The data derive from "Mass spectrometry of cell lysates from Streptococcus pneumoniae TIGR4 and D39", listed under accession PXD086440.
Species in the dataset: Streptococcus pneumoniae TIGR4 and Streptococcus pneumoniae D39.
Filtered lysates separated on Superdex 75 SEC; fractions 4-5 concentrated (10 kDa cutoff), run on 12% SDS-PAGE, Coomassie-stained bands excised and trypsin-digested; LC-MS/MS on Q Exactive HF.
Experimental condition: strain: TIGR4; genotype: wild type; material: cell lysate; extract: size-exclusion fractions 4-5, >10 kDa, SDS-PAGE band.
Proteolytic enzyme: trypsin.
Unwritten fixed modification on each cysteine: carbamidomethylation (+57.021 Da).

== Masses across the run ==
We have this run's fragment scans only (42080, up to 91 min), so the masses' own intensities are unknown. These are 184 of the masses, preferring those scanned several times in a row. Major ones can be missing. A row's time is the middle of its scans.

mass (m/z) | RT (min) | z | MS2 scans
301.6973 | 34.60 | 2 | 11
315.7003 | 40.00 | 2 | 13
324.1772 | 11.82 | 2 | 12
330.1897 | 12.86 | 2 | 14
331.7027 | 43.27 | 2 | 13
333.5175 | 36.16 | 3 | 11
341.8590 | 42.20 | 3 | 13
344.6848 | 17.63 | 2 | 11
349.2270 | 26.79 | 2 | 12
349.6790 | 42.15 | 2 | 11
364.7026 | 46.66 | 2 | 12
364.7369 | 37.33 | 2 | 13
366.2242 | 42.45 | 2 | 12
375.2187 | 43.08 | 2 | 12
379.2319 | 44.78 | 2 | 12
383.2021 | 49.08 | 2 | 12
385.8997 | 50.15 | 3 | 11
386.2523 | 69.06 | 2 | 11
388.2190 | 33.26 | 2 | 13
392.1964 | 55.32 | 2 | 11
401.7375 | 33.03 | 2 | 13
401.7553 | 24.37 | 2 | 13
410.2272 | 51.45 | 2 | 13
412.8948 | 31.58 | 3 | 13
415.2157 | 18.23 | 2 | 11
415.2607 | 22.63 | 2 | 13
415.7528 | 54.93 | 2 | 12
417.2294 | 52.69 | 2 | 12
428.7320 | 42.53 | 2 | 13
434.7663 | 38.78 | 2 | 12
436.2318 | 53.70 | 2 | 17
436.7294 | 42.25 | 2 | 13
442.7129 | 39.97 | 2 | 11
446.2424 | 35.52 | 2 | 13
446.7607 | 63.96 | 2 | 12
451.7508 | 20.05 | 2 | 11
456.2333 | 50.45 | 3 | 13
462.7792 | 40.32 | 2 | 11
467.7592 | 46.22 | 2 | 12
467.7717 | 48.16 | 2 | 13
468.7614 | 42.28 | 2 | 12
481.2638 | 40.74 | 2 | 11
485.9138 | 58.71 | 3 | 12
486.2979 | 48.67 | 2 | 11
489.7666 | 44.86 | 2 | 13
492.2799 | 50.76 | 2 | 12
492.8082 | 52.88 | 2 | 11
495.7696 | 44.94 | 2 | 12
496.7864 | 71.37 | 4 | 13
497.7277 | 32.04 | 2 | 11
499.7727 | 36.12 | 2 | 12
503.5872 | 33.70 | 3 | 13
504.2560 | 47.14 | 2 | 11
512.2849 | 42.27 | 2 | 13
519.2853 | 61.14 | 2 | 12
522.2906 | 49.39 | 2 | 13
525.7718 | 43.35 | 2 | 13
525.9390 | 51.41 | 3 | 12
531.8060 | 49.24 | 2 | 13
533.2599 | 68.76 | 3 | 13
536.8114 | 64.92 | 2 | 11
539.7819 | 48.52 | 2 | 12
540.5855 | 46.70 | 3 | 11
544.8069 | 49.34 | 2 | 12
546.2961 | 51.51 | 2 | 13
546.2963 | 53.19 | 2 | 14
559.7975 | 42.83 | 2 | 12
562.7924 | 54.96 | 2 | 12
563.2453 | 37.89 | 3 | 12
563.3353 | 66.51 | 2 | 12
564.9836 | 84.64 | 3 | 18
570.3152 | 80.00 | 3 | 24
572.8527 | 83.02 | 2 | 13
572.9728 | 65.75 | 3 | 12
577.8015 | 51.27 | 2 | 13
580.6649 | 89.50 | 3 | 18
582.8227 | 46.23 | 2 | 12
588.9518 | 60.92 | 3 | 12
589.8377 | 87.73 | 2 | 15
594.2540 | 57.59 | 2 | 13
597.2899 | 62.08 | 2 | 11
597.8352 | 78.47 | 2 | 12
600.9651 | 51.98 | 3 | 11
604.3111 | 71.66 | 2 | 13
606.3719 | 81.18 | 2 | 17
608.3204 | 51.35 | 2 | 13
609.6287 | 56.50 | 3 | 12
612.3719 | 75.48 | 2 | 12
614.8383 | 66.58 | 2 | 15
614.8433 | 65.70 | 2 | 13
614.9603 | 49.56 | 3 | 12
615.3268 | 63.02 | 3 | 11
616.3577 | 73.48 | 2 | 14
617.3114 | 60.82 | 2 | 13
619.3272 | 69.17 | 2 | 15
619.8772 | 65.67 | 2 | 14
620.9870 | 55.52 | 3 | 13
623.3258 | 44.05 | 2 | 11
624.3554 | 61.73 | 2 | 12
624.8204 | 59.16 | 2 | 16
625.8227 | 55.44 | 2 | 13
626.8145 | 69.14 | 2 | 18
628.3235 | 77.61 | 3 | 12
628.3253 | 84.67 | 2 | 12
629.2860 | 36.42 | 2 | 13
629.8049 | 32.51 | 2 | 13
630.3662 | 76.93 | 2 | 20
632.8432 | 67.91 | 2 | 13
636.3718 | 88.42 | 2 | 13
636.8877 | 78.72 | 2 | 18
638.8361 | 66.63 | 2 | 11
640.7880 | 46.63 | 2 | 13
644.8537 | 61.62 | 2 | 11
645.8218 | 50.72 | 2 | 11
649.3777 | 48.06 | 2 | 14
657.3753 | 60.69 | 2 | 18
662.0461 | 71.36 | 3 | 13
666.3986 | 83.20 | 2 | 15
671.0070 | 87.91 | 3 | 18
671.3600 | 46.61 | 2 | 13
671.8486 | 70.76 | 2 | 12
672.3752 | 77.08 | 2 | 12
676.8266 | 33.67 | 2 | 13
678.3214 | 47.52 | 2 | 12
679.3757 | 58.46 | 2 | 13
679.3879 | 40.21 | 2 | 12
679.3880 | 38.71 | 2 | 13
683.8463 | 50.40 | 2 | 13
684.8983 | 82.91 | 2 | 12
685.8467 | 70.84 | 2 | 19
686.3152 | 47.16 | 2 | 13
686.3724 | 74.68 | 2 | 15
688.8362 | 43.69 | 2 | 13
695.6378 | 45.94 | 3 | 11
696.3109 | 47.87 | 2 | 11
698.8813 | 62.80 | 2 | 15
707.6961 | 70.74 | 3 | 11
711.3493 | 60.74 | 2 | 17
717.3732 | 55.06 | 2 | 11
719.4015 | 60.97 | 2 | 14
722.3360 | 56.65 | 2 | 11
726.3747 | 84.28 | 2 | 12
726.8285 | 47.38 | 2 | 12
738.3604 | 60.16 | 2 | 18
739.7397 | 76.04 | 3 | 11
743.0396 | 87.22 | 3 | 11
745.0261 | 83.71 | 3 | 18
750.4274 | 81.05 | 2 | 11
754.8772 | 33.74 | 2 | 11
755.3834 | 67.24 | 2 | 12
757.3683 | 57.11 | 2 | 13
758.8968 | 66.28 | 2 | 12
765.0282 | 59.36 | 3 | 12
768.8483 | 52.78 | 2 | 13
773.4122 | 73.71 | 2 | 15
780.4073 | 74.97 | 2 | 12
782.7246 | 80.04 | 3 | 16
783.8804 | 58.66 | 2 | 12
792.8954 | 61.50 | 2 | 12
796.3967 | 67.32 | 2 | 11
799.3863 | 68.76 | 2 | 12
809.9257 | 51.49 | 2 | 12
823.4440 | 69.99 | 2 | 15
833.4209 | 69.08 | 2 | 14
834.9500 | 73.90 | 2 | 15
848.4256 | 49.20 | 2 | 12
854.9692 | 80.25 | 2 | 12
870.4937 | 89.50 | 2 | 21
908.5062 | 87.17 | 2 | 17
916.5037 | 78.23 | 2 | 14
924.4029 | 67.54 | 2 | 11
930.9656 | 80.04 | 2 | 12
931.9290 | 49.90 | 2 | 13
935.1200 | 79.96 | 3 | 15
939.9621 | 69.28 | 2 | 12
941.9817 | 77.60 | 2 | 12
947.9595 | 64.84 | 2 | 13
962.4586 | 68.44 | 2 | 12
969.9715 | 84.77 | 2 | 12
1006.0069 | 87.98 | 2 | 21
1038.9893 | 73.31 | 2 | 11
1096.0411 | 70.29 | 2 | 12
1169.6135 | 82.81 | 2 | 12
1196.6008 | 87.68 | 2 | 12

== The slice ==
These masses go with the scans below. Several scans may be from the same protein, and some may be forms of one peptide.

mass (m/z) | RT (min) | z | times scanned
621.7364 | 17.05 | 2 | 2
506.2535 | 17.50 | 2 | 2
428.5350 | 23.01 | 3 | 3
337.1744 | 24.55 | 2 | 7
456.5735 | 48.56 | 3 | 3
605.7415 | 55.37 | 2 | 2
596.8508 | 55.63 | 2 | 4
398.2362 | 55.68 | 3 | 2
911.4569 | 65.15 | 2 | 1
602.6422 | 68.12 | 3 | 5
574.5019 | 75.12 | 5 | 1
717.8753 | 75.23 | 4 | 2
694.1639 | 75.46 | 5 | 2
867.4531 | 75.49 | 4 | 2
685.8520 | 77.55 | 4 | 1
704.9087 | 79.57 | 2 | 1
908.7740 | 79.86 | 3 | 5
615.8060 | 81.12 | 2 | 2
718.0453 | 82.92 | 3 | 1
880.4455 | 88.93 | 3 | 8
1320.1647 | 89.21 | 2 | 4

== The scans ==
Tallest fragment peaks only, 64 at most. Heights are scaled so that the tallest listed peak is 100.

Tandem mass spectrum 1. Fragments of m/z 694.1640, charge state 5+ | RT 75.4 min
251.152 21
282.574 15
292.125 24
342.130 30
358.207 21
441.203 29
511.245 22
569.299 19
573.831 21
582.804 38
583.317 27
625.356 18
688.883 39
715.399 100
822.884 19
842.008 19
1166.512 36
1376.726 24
Peptide matches:
- NIAGDKIDLHSIVPIGQDPHEYEPLPEDVKK - 0.60
Source protein: Manganese ABC transporter substrate-binding lipoprotein PsaA (psaA, P0A4G2), if the peptide is right
Interpreted peaks: y6 at 715.399; y6++ at 358.207; b11++ at 582.804; b13++ at 688.883; int(LH) at 251.152; int(PED) at 342.130

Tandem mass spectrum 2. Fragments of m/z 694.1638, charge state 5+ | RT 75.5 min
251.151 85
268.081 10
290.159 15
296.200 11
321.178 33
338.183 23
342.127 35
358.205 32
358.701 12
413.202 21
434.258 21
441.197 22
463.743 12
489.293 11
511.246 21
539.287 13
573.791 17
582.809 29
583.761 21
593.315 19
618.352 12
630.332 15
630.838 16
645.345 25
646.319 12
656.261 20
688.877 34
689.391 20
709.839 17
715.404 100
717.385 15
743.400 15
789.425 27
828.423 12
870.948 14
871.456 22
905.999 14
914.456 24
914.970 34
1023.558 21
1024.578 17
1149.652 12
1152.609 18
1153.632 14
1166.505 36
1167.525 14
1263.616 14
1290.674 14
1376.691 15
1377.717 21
Peptide matches:
- NIAGDKIDLHSIVPIGQDPHEYEPLPEDVKK - 0.60
Source protein: Manganese ABC transporter substrate-binding lipoprotein PsaA (psaA, P0A4G2), if the peptide is right
Interpreted peaks: y4 at 489.293; y5 at 618.352; y6 at 715.404; y6++ at 358.205; b10++ at 539.287; b11++ at 582.809; b13++ at 688.877; b25++ at 1376.691; b4-H2O at 338.183; b11-H2O++ at 573.791; b12-H2O++ at 630.332; b12-NH3++ at 630.838; int(PEDV) at 441.197

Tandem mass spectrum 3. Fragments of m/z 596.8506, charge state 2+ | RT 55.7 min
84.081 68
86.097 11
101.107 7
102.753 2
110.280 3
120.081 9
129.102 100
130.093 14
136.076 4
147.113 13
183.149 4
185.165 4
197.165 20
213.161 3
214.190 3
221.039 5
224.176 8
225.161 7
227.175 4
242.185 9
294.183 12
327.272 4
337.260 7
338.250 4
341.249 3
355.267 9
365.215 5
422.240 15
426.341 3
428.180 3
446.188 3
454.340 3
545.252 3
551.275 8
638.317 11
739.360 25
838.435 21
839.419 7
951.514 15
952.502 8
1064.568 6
Peptide matches:
- KLIVTSEGAFK - 0.99
Source protein: Manganese ABC transporter substrate-binding lipoprotein PsaA (psaA, P0A4G2)
Interpreted peaks: y1 at 147.113; y2 at 294.183; y3 at 365.215; y4 at 422.240; y5 at 551.275; y6 at 638.317; y7 at 739.360; y8 at 838.435; y9 at 951.514; b2 at 242.185; b3 at 355.267; b4 at 454.340; y1-H2O at 129.102; b2-H2O at 224.176; b2-NH3 at 225.161; b3-H2O at 337.260; b3-NH3 at 338.250; a1 at 101.107; a2 at 214.190; a3 at 327.272; a4 at 426.341; int(IV-CO) at 185.165; int(IV) at 213.161; int(LI) at 227.175; Imm-K-NH3 at 84.081; Imm-L/I at 86.097; Imm-F at 120.081

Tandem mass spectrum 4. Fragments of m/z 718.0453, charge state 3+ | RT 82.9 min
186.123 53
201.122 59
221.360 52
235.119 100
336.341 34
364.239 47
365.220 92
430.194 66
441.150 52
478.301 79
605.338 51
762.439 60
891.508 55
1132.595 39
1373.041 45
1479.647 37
Peptide matches:
- GKEDPHAWLNLENGIIFAK - 0.90
Source protein: Manganese ABC transporter substrate-binding lipoprotein PsaA (psaA, P0A4G2)
Interpreted peaks: y3 at 365.220; y4 at 478.301; y7 at 762.439; y8 at 891.508; b2 at 186.123; b4 at 430.194; y2-NH3 at 201.122; int(PH) at 235.119

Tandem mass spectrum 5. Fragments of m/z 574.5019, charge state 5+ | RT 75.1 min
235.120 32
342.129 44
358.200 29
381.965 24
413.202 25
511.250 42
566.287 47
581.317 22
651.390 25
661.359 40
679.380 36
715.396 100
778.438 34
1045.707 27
Peptide matches:
- IDLHSIVPIGQDPHEYEPLPEDVKK - 0.60
Source protein: Manganese ABC transporter substrate-binding lipoprotein PsaA (psaA, P0A4G2), if the peptide is right
Interpreted peaks: y6 at 715.396; y6++ at 358.200; b5 at 566.287; b6 at 679.380; b7 at 778.438; b6-H2O at 661.359; int(PED) at 342.129; int(PIGQD) at 511.250

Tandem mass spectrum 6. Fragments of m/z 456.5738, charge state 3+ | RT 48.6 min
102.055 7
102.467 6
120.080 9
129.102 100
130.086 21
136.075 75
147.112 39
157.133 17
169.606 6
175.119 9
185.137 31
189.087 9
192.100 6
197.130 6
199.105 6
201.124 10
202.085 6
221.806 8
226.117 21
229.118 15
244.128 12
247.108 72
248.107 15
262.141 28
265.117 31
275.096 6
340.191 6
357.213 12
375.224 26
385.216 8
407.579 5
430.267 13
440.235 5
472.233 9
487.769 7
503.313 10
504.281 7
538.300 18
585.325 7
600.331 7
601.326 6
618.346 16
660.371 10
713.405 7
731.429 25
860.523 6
Peptide matches:
- EYTDKLDKLDK - 0.99
Source protein: Manganese ABC transporter substrate-binding lipoprotein PsaA (psaA, P0A4G2)
Interpreted peaks: y1 at 147.112; y2 at 262.141; y3 at 375.224; y4 at 503.313; y5 at 618.346; y6 at 731.429; y7++ at 430.267; y9++ at 538.300; y1-H2O at 129.102; y1-NH3 at 130.086; y2-H2O at 244.128; y3-H2O at 357.213; y5-H2O at 600.331; y5-NH3 at 601.326; y6-H2O at 713.405; a1 at 102.055; a2 at 265.117; int(LD-CO) at 201.124; int(LD) at 229.118; Imm-Y at 136.075

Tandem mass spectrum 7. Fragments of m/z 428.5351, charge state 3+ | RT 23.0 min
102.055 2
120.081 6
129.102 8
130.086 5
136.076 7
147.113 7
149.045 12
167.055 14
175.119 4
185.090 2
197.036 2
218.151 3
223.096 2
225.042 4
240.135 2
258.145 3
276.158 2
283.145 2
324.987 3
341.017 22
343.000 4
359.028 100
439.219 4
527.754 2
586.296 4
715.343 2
Peptide matches:
- DPNNKEFYEK - 0.99
Source protein: Manganese ABC transporter substrate-binding lipoprotein PsaA (psaA, P0A4G2)
Interpreted peaks: y1 at 147.113; y2 at 276.158; y3 at 439.219; y4 at 586.296; y5 at 715.343; y1-H2O at 129.102; y1-NH3 at 130.086; y2-H2O at 258.145; y8-NH3++ at 527.754; a2 at 185.090; Imm-E at 102.055; Imm-F at 120.081; Imm-Y at 136.076

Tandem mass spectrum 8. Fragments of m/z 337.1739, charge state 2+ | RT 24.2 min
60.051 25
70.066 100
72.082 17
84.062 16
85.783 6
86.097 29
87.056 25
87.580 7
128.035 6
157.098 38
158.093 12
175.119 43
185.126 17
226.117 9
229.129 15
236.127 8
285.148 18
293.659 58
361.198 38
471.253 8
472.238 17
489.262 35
Peptide matches: unknown

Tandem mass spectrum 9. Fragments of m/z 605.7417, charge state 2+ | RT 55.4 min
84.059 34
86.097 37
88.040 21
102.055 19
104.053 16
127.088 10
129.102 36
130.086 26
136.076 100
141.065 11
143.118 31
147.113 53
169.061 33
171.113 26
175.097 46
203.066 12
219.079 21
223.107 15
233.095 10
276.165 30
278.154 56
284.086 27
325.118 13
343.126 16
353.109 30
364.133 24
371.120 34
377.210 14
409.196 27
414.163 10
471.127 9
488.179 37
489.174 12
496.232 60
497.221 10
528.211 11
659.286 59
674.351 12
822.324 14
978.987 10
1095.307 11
Peptide matches:
- EGDSYYSMMK - 0.99
Source protein: Manganese ABC transporter substrate-binding lipoprotein PsaA (psaA, P0A4G2)
Interpreted peaks: y1 at 147.113; y2 at 278.154; y3 at 409.196; y4 at 496.232; y5 at 659.286; y1-H2O at 129.102; y1-NH3 at 130.086; b2-H2O at 169.061; b3-H2O at 284.086; b4-H2O at 371.120; a1 at 102.055; int(DS) at 203.066; int(SM) at 219.079; Imm-D at 88.040; Imm-M at 104.053; Imm-Y at 136.076

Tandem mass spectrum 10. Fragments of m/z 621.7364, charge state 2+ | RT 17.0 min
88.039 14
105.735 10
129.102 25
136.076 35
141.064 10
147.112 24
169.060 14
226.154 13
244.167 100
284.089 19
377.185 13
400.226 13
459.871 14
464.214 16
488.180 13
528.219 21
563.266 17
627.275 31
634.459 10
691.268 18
Relative to scan 9, the neutral mass is about 31.99 Da heavier. The peaks in common include that scan's y1. Shifted by that mass: scan 9's y4 to 528.219, y5 to 691.268.
Peptide matches:
- EGDSYYSM(+15.99)M(+15.99)K - 0.90
Source protein: Manganese ABC transporter substrate-binding lipoprotein PsaA (psaA, P0A4G2)
Interpreted peaks: y1 at 147.112; y4 at 528.219; y5 at 691.268; y1-H2O at 129.102; y3-CH4SO at 377.185; y4-CH4SO at 464.214; b2-H2O at 169.060; b3-H2O at 284.089; Imm-D at 88.039; Imm-Y at 136.076

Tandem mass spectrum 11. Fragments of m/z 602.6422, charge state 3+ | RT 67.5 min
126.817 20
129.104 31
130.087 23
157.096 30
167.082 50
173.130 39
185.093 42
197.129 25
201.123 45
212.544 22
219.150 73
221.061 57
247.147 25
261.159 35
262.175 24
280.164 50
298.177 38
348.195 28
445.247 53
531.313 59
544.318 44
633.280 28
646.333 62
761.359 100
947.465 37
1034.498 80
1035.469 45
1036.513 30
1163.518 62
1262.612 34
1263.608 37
Peptide matches:
- VPSLFVESSVDDRPMK - 0.99
Source protein: Manganese ABC transporter substrate-binding lipoprotein PsaA (psaA, P0A4G2)
Interpreted peaks: y4 at 531.313; y5 at 646.333; y6 at 761.359; y8 at 947.465; y9 at 1034.498; y10 at 1163.518; y11 at 1262.612; b2 at 197.129; b5 at 544.318; y1-H2O at 129.104; y1-NH3 at 130.087; int(PSL-H2O) at 280.164; int(PSL) at 298.177; int(SLF) at 348.195; int(PSLF) at 445.247; y11 13C at 1263.608

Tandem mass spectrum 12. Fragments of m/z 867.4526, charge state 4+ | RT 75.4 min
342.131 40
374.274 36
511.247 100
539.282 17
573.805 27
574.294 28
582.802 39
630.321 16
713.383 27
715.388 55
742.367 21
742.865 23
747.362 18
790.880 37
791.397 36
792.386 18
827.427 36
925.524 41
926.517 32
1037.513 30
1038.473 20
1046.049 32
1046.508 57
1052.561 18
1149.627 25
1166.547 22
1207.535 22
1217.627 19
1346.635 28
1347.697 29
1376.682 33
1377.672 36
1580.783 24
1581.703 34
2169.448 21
Peptide matches:
- NIAGDKIDLHSIVPIGQDPHEYEPLPEDVKK - 0.90
Source protein: Manganese ABC transporter substrate-binding lipoprotein PsaA (psaA, P0A4G2)
Interpreted peaks: y3 at 374.274; y6 at 715.388; y8 at 925.524; y10 at 1217.627; y12++ at 742.367; y13 at 1580.783; y13++ at 790.880; b8 at 827.427; b10++ at 539.282; b11++ at 582.802; b25++ at 1376.682; y18-NH3++ at 1037.513; b11-NH3++ at 574.294; int(PIGQD) at 511.247; y12++ 13C at 742.865

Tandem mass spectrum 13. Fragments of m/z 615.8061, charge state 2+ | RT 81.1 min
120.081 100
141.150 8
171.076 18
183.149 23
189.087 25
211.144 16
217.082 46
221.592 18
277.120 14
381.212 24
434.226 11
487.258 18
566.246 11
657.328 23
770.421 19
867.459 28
Peptide matches:
- TDFPLFEFSK - 0.99
Source protein: a variant or close relative of dITP/XTP pyrophosphatase (SPD_1660, A0A0H2ZMR5)
Interpreted peaks: y3 at 381.212; y5 at 657.328; y6 at 770.421; y7 at 867.459; y7++ at 434.226; b2 at 217.082; a2 at 189.087; int(PL-CO) at 183.149; int(PL) at 211.144; int(FE) at 277.120; int(PLFE) at 487.258; Imm-F at 120.081

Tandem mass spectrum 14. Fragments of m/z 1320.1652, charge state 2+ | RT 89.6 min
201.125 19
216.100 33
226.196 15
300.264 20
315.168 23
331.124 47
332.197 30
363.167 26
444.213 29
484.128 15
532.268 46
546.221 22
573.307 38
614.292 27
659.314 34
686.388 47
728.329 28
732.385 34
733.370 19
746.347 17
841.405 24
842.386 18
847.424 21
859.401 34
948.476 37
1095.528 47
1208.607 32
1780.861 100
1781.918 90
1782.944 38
Peptide matches:
- TVSQDTNIPIYAQIFTDSIAEQGK - 0.90
Source protein: Manganese ABC transporter substrate-binding lipoprotein PsaA (psaA, P0A4G2)
Interpreted peaks: y3 at 332.197; y5 at 532.268; y7 at 732.385; y8 at 847.424; y9 at 948.476; y10 at 1095.528; y11 at 1208.607; b2 at 201.125; b8 at 859.401; y3-NH3 at 315.168; y4-NH3 at 444.213; b7-H2O at 728.329; b8-H2O at 841.405; b8-NH3 at 842.386; int(SQD) at 331.124; int(YAQ) at 363.167; int(PIYAQI) at 686.388

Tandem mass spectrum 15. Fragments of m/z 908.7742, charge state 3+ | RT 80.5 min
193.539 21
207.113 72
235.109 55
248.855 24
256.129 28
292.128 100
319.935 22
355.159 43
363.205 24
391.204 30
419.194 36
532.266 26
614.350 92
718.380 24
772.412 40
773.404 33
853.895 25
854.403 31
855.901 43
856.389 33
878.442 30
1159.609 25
Peptide matches:
- AYGVPSAYIWEINTEEEGTPEQIK - 0.60
Source protein: Manganese ABC transporter substrate-binding lipoprotein PsaA (psaA, P0A4G2), if the peptide is right
Interpreted peaks: y5 at 614.350; y7 at 772.412; b2 at 235.109; b3 at 292.128; b4 at 391.204; a2 at 207.113; a4 at 363.205; int(PSA) at 256.129; int(PEQ) at 355.159; int(PSAY) at 419.194

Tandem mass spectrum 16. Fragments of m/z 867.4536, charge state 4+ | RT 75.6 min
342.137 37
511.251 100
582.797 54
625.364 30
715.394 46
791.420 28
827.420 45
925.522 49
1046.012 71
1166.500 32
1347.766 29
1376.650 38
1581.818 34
Same precursor as scan 12 and at about the same time. Recurring here: scan 12's b8, b11++, y6 and y8.
Peptide matches:
- NIAGDKIDLHSIVPIGQDPHEYEPLPEDVKK - 0.60
Source protein: Manganese ABC transporter substrate-binding lipoprotein PsaA (psaA, P0A4G2), if the peptide is right
Interpreted peaks: y6 at 715.394; y8 at 925.522; y18++ at 1046.012; b8 at 827.420; b11++ at 582.797

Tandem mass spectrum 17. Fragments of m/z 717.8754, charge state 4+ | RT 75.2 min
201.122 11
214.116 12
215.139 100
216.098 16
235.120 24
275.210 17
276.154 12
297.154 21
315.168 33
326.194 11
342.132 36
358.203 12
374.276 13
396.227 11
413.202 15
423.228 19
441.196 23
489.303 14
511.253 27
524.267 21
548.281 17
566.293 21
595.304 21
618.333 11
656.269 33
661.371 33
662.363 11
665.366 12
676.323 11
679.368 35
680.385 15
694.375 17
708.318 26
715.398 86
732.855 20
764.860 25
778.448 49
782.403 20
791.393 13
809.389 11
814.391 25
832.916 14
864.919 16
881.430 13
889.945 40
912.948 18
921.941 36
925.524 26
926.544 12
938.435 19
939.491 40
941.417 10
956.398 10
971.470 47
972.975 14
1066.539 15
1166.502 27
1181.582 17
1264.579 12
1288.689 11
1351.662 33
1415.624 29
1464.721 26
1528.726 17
Peptide matches:
- IDLHSIVPIGQDPHEYEPLPEDVKK - 0.90
Source protein: Manganese ABC transporter substrate-binding lipoprotein PsaA (psaA, P0A4G2)
Interpreted peaks: y2 at 275.210; y3 at 374.276; y4 at 489.303; y6 at 715.398; y6++ at 358.203; b5 at 566.293; b7 at 778.448; b12 at 1288.689; b5-H2O at 548.281; b6-H2O at 661.371; b21-H2O++ at 1181.582; a2 at 201.122; int(PED) at 342.132; int(PEDV) at 441.196; int(PIGQD) at 511.253; int(PHEYE) at 656.269

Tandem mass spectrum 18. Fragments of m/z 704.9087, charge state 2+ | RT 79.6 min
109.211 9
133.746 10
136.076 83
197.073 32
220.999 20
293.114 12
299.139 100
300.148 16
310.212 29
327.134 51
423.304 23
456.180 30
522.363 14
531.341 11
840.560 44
Peptide matches:
- YYEIPVIIVATK - 0.90
Source protein: Probable GTP-binding protein EngB (engB, Q04JI0)
Interpreted peaks: y5 at 531.341; y8 at 840.560; b2 at 327.134; b3 at 456.180; a2 at 299.139; int(YE) at 293.114; int(IPV) at 310.212; int(PVIIV) at 522.363; Imm-Y at 136.076

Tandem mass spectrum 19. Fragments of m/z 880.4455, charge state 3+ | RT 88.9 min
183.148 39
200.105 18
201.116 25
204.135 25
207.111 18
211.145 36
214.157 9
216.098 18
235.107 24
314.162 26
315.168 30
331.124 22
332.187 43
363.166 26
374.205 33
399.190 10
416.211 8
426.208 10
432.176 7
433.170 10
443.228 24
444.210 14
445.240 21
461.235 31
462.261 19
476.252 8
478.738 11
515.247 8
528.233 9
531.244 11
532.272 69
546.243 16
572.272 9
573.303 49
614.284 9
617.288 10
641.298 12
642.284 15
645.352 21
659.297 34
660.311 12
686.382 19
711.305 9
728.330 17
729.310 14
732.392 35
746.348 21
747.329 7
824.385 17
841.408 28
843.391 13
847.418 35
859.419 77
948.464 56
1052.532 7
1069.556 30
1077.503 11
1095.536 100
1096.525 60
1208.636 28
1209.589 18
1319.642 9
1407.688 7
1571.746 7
Same neutral mass as scan 14, in a different charge state. Shared peaks include that scan's b8, y5, y7, y8, y9 and y10.
Peptide matches:
- TVSQDTNIPIYAQIFTDSIAEQGK - 0.99
Source protein: Manganese ABC transporter substrate-binding lipoprotein PsaA (psaA, P0A4G2)
Interpreted peaks: y2 at 204.135; y3 at 332.187; y4 at 461.235; y5 at 532.272; y6 at 645.352; y7 at 732.392; y8 at 847.418; y9 at 948.464; y10 at 1095.536; y11 at 1208.636; b4 at 416.211; b5 at 531.244; b8 at 859.419; b10 at 1069.556; y3-NH3 at 315.168; y4-H2O at 443.228; y4-NH3 at 444.210; y5-NH3 at 515.247; y12-NH3 at 1319.642; b4-NH3 at 399.190; b6-H2O at 614.284; b7-H2O at 728.330; b7-NH3 at 729.310; b8-H2O at 841.408; b10-NH3 at 1052.532; int(IP-CO) at 183.148; int(AQ) at 200.105; int(YA-CO) at 207.111; int(IP) at 211.145; int(SQ) at 216.098; int(YA) at 235.107; int(SQD) at 331.124; int(YAQ) at 363.166; int(SQDT) at 432.176; int(IYAQ) at 476.252; int(PIYAQ) at 573.303

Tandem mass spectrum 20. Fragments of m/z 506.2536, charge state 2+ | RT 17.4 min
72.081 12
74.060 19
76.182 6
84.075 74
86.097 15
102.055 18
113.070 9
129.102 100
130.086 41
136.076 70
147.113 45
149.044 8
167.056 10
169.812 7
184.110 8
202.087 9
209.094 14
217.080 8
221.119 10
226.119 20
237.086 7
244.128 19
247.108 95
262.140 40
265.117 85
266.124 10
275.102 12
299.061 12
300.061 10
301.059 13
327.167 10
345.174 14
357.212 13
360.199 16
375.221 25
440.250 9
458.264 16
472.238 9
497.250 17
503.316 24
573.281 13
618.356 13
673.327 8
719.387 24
Relative to scan 6, this peptide measures about 356.21 Da lighter. Shared peaks include scan 6's y1, y2, y3, y4 and y5. Shifted by that mass, divided by the ion's charge: that scan's y9++ to 360.199 (y6++ here).
Peptide matches:
- EYTDKLDK - 0.99
Source protein: Manganese ABC transporter substrate-binding lipoprotein PsaA (psaA, P0A4G2)
Interpreted peaks: y1 at 147.113; y2 at 262.140; y3 at 375.221; y4 at 503.316; y5 at 618.356; y6 at 719.387; y6++ at 360.199; y1-H2O at 129.102; y1-NH3 at 130.086; y2-H2O at 244.128; y3-H2O at 357.212; b2-H2O at 275.102; a1 at 102.055; a2 at 265.117; parent-H2O++ at 497.250; int(TD) at 217.080; int(TDK-H2O) at 327.167; int(TDK) at 345.174; int(DKLD) at 472.238; Imm-T at 74.060; Imm-L/I at 86.097; Imm-Y at 136.076

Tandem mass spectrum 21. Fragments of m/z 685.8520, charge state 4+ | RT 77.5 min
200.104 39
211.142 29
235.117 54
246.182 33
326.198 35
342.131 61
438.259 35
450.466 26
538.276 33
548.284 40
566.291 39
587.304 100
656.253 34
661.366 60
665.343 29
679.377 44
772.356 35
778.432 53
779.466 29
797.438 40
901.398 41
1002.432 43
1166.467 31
Compared with scan 17, this peptide measures about 128.09 Da lighter. The peaks in common include that scan's b5 and b7. Moved by the same mass: scan 17's y3 to 246.182 (y2 here), y6 to 587.304 (y5 here).
Peptide matches:
- IDLHSIVPIGQDPHEYEPLPEDVK - 0.90
Source protein: Manganese ABC transporter substrate-binding lipoprotein PsaA (psaA, P0A4G2)
Interpreted peaks: y2 at 246.182; y5 at 587.304; y7 at 797.438; b5 at 566.291; b6 at 679.377; b7 at 778.432; b8++ at 438.259; b5-H2O at 548.284; b6-H2O at 661.366; int(PI) at 211.142; int(PH) at 235.117; int(PED) at 342.131

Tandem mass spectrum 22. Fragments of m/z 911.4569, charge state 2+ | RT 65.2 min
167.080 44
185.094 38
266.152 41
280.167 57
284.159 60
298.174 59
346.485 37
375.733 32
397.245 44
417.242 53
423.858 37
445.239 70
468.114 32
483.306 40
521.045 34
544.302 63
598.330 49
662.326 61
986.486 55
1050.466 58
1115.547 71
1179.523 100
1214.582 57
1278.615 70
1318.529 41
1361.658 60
Compared with scan 11, the neutral mass is about 15.99 Da heavier. Moved by the same mass: that scan's y5 to 662.326, y10 to 1179.523, y11 to 1278.615.
Peptide matches:
- VPSLFVESSVDDRPM(+15.99)K - 0.90
Source protein: Manganese ABC transporter substrate-binding lipoprotein PsaA (psaA, P0A4G2)
Interpreted peaks: y5 at 662.326; y10 at 1179.523; y11 at 1278.615; b3 at 284.159; b4 at 397.245; b5 at 544.302; y5-CH4SO at 598.330; y9-CH4SO at 986.486; y12-CH4SO at 1361.658; b3-H2O at 266.152; int(PSL) at 298.174; int(PSLF) at 445.239

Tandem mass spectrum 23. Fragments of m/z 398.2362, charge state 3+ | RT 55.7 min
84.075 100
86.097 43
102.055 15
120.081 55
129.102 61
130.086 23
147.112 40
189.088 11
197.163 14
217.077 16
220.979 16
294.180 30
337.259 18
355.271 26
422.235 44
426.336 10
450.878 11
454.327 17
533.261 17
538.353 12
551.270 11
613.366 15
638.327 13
Same neutral mass as scan 3, at another charge and at about the same time. Shared peaks include that scan's b3, y1, y2 and y4.
Peptide matches:
- KLIVTSEGAFK - 0.90
Source protein: Manganese ABC transporter substrate-binding lipoprotein PsaA (psaA, P0A4G2)
Interpreted peaks: y1 at 147.112; y2 at 294.180; y4 at 422.235; b3 at 355.271; y1-H2O at 129.102; y1-NH3 at 130.086; y5-H2O at 533.261; b3-H2O at 337.259; b5-NH3 at 538.353; int(TS) at 189.088; Imm-L/I at 86.097; Imm-E at 102.055; Imm-F at 120.081

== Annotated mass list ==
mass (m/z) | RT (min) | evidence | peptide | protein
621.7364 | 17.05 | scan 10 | EGDSYYSM(+15.99)M(+15.99)K | psaA
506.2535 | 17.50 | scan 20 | EYTDKLDK | psaA
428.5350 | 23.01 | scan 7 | DPNNKEFYEK | psaA
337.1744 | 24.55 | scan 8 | unknown | -
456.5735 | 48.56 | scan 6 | EYTDKLDKLDK | psaA
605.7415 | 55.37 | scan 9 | EGDSYYSMMK | psaA
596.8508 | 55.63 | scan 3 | KLIVTSEGAFK | psaA
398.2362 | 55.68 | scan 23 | KLIVTSEGAFK | psaA
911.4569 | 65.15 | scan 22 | VPSLFVESSVDDRPM(+15.99)K | psaA
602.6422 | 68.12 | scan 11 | VPSLFVESSVDDRPMK | psaA
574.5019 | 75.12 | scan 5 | IDLHSIVPIGQDPHEYEPLPEDVKK (uncertain) | psaA, if the peptide is right
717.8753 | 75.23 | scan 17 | IDLHSIVPIGQDPHEYEPLPEDVKK | psaA
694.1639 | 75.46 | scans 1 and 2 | NIAGDKIDLHSIVPIGQDPHEYEPLPEDVKK (uncertain) | psaA, if the peptide is right
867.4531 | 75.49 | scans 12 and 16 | NIAGDKIDLHSIVPIGQDPHEYEPLPEDVKK | psaA
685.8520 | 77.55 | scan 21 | IDLHSIVPIGQDPHEYEPLPEDVK | psaA
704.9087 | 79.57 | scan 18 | YYEIPVIIVATK | engB
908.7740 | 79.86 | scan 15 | AYGVPSAYIWEINTEEEGTPEQIK (uncertain) | psaA, if the peptide is right
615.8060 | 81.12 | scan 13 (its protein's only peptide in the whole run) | TDFPLFEFSK | a variant or close relative of dITP/XTP pyrophosphatase (A0A0H2ZMR5) (rests on one peptide)
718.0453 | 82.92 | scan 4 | GKEDPHAWLNLENGIIFAK | psaA
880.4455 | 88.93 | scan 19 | TVSQDTNIPIYAQIFTDSIAEQGK | psaA
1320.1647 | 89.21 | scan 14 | TVSQDTNIPIYAQIFTDSIAEQGK | psaA

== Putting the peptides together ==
- Scans 3, 4, 6, 7, 9, 10, 11, 12, 14, 17, 19, 20, 21, 22 and 23: 11 peptides of Manganese ABC transporter substrate-binding lipoprotein PsaA (psaA, P0A4G2). These scans cover residues 48-78, 134-152, 162-171, 175-185, 199-209 and 248-297 of its 309 residues. Scans 1, 2, 5, 15 and 16 may belong here too.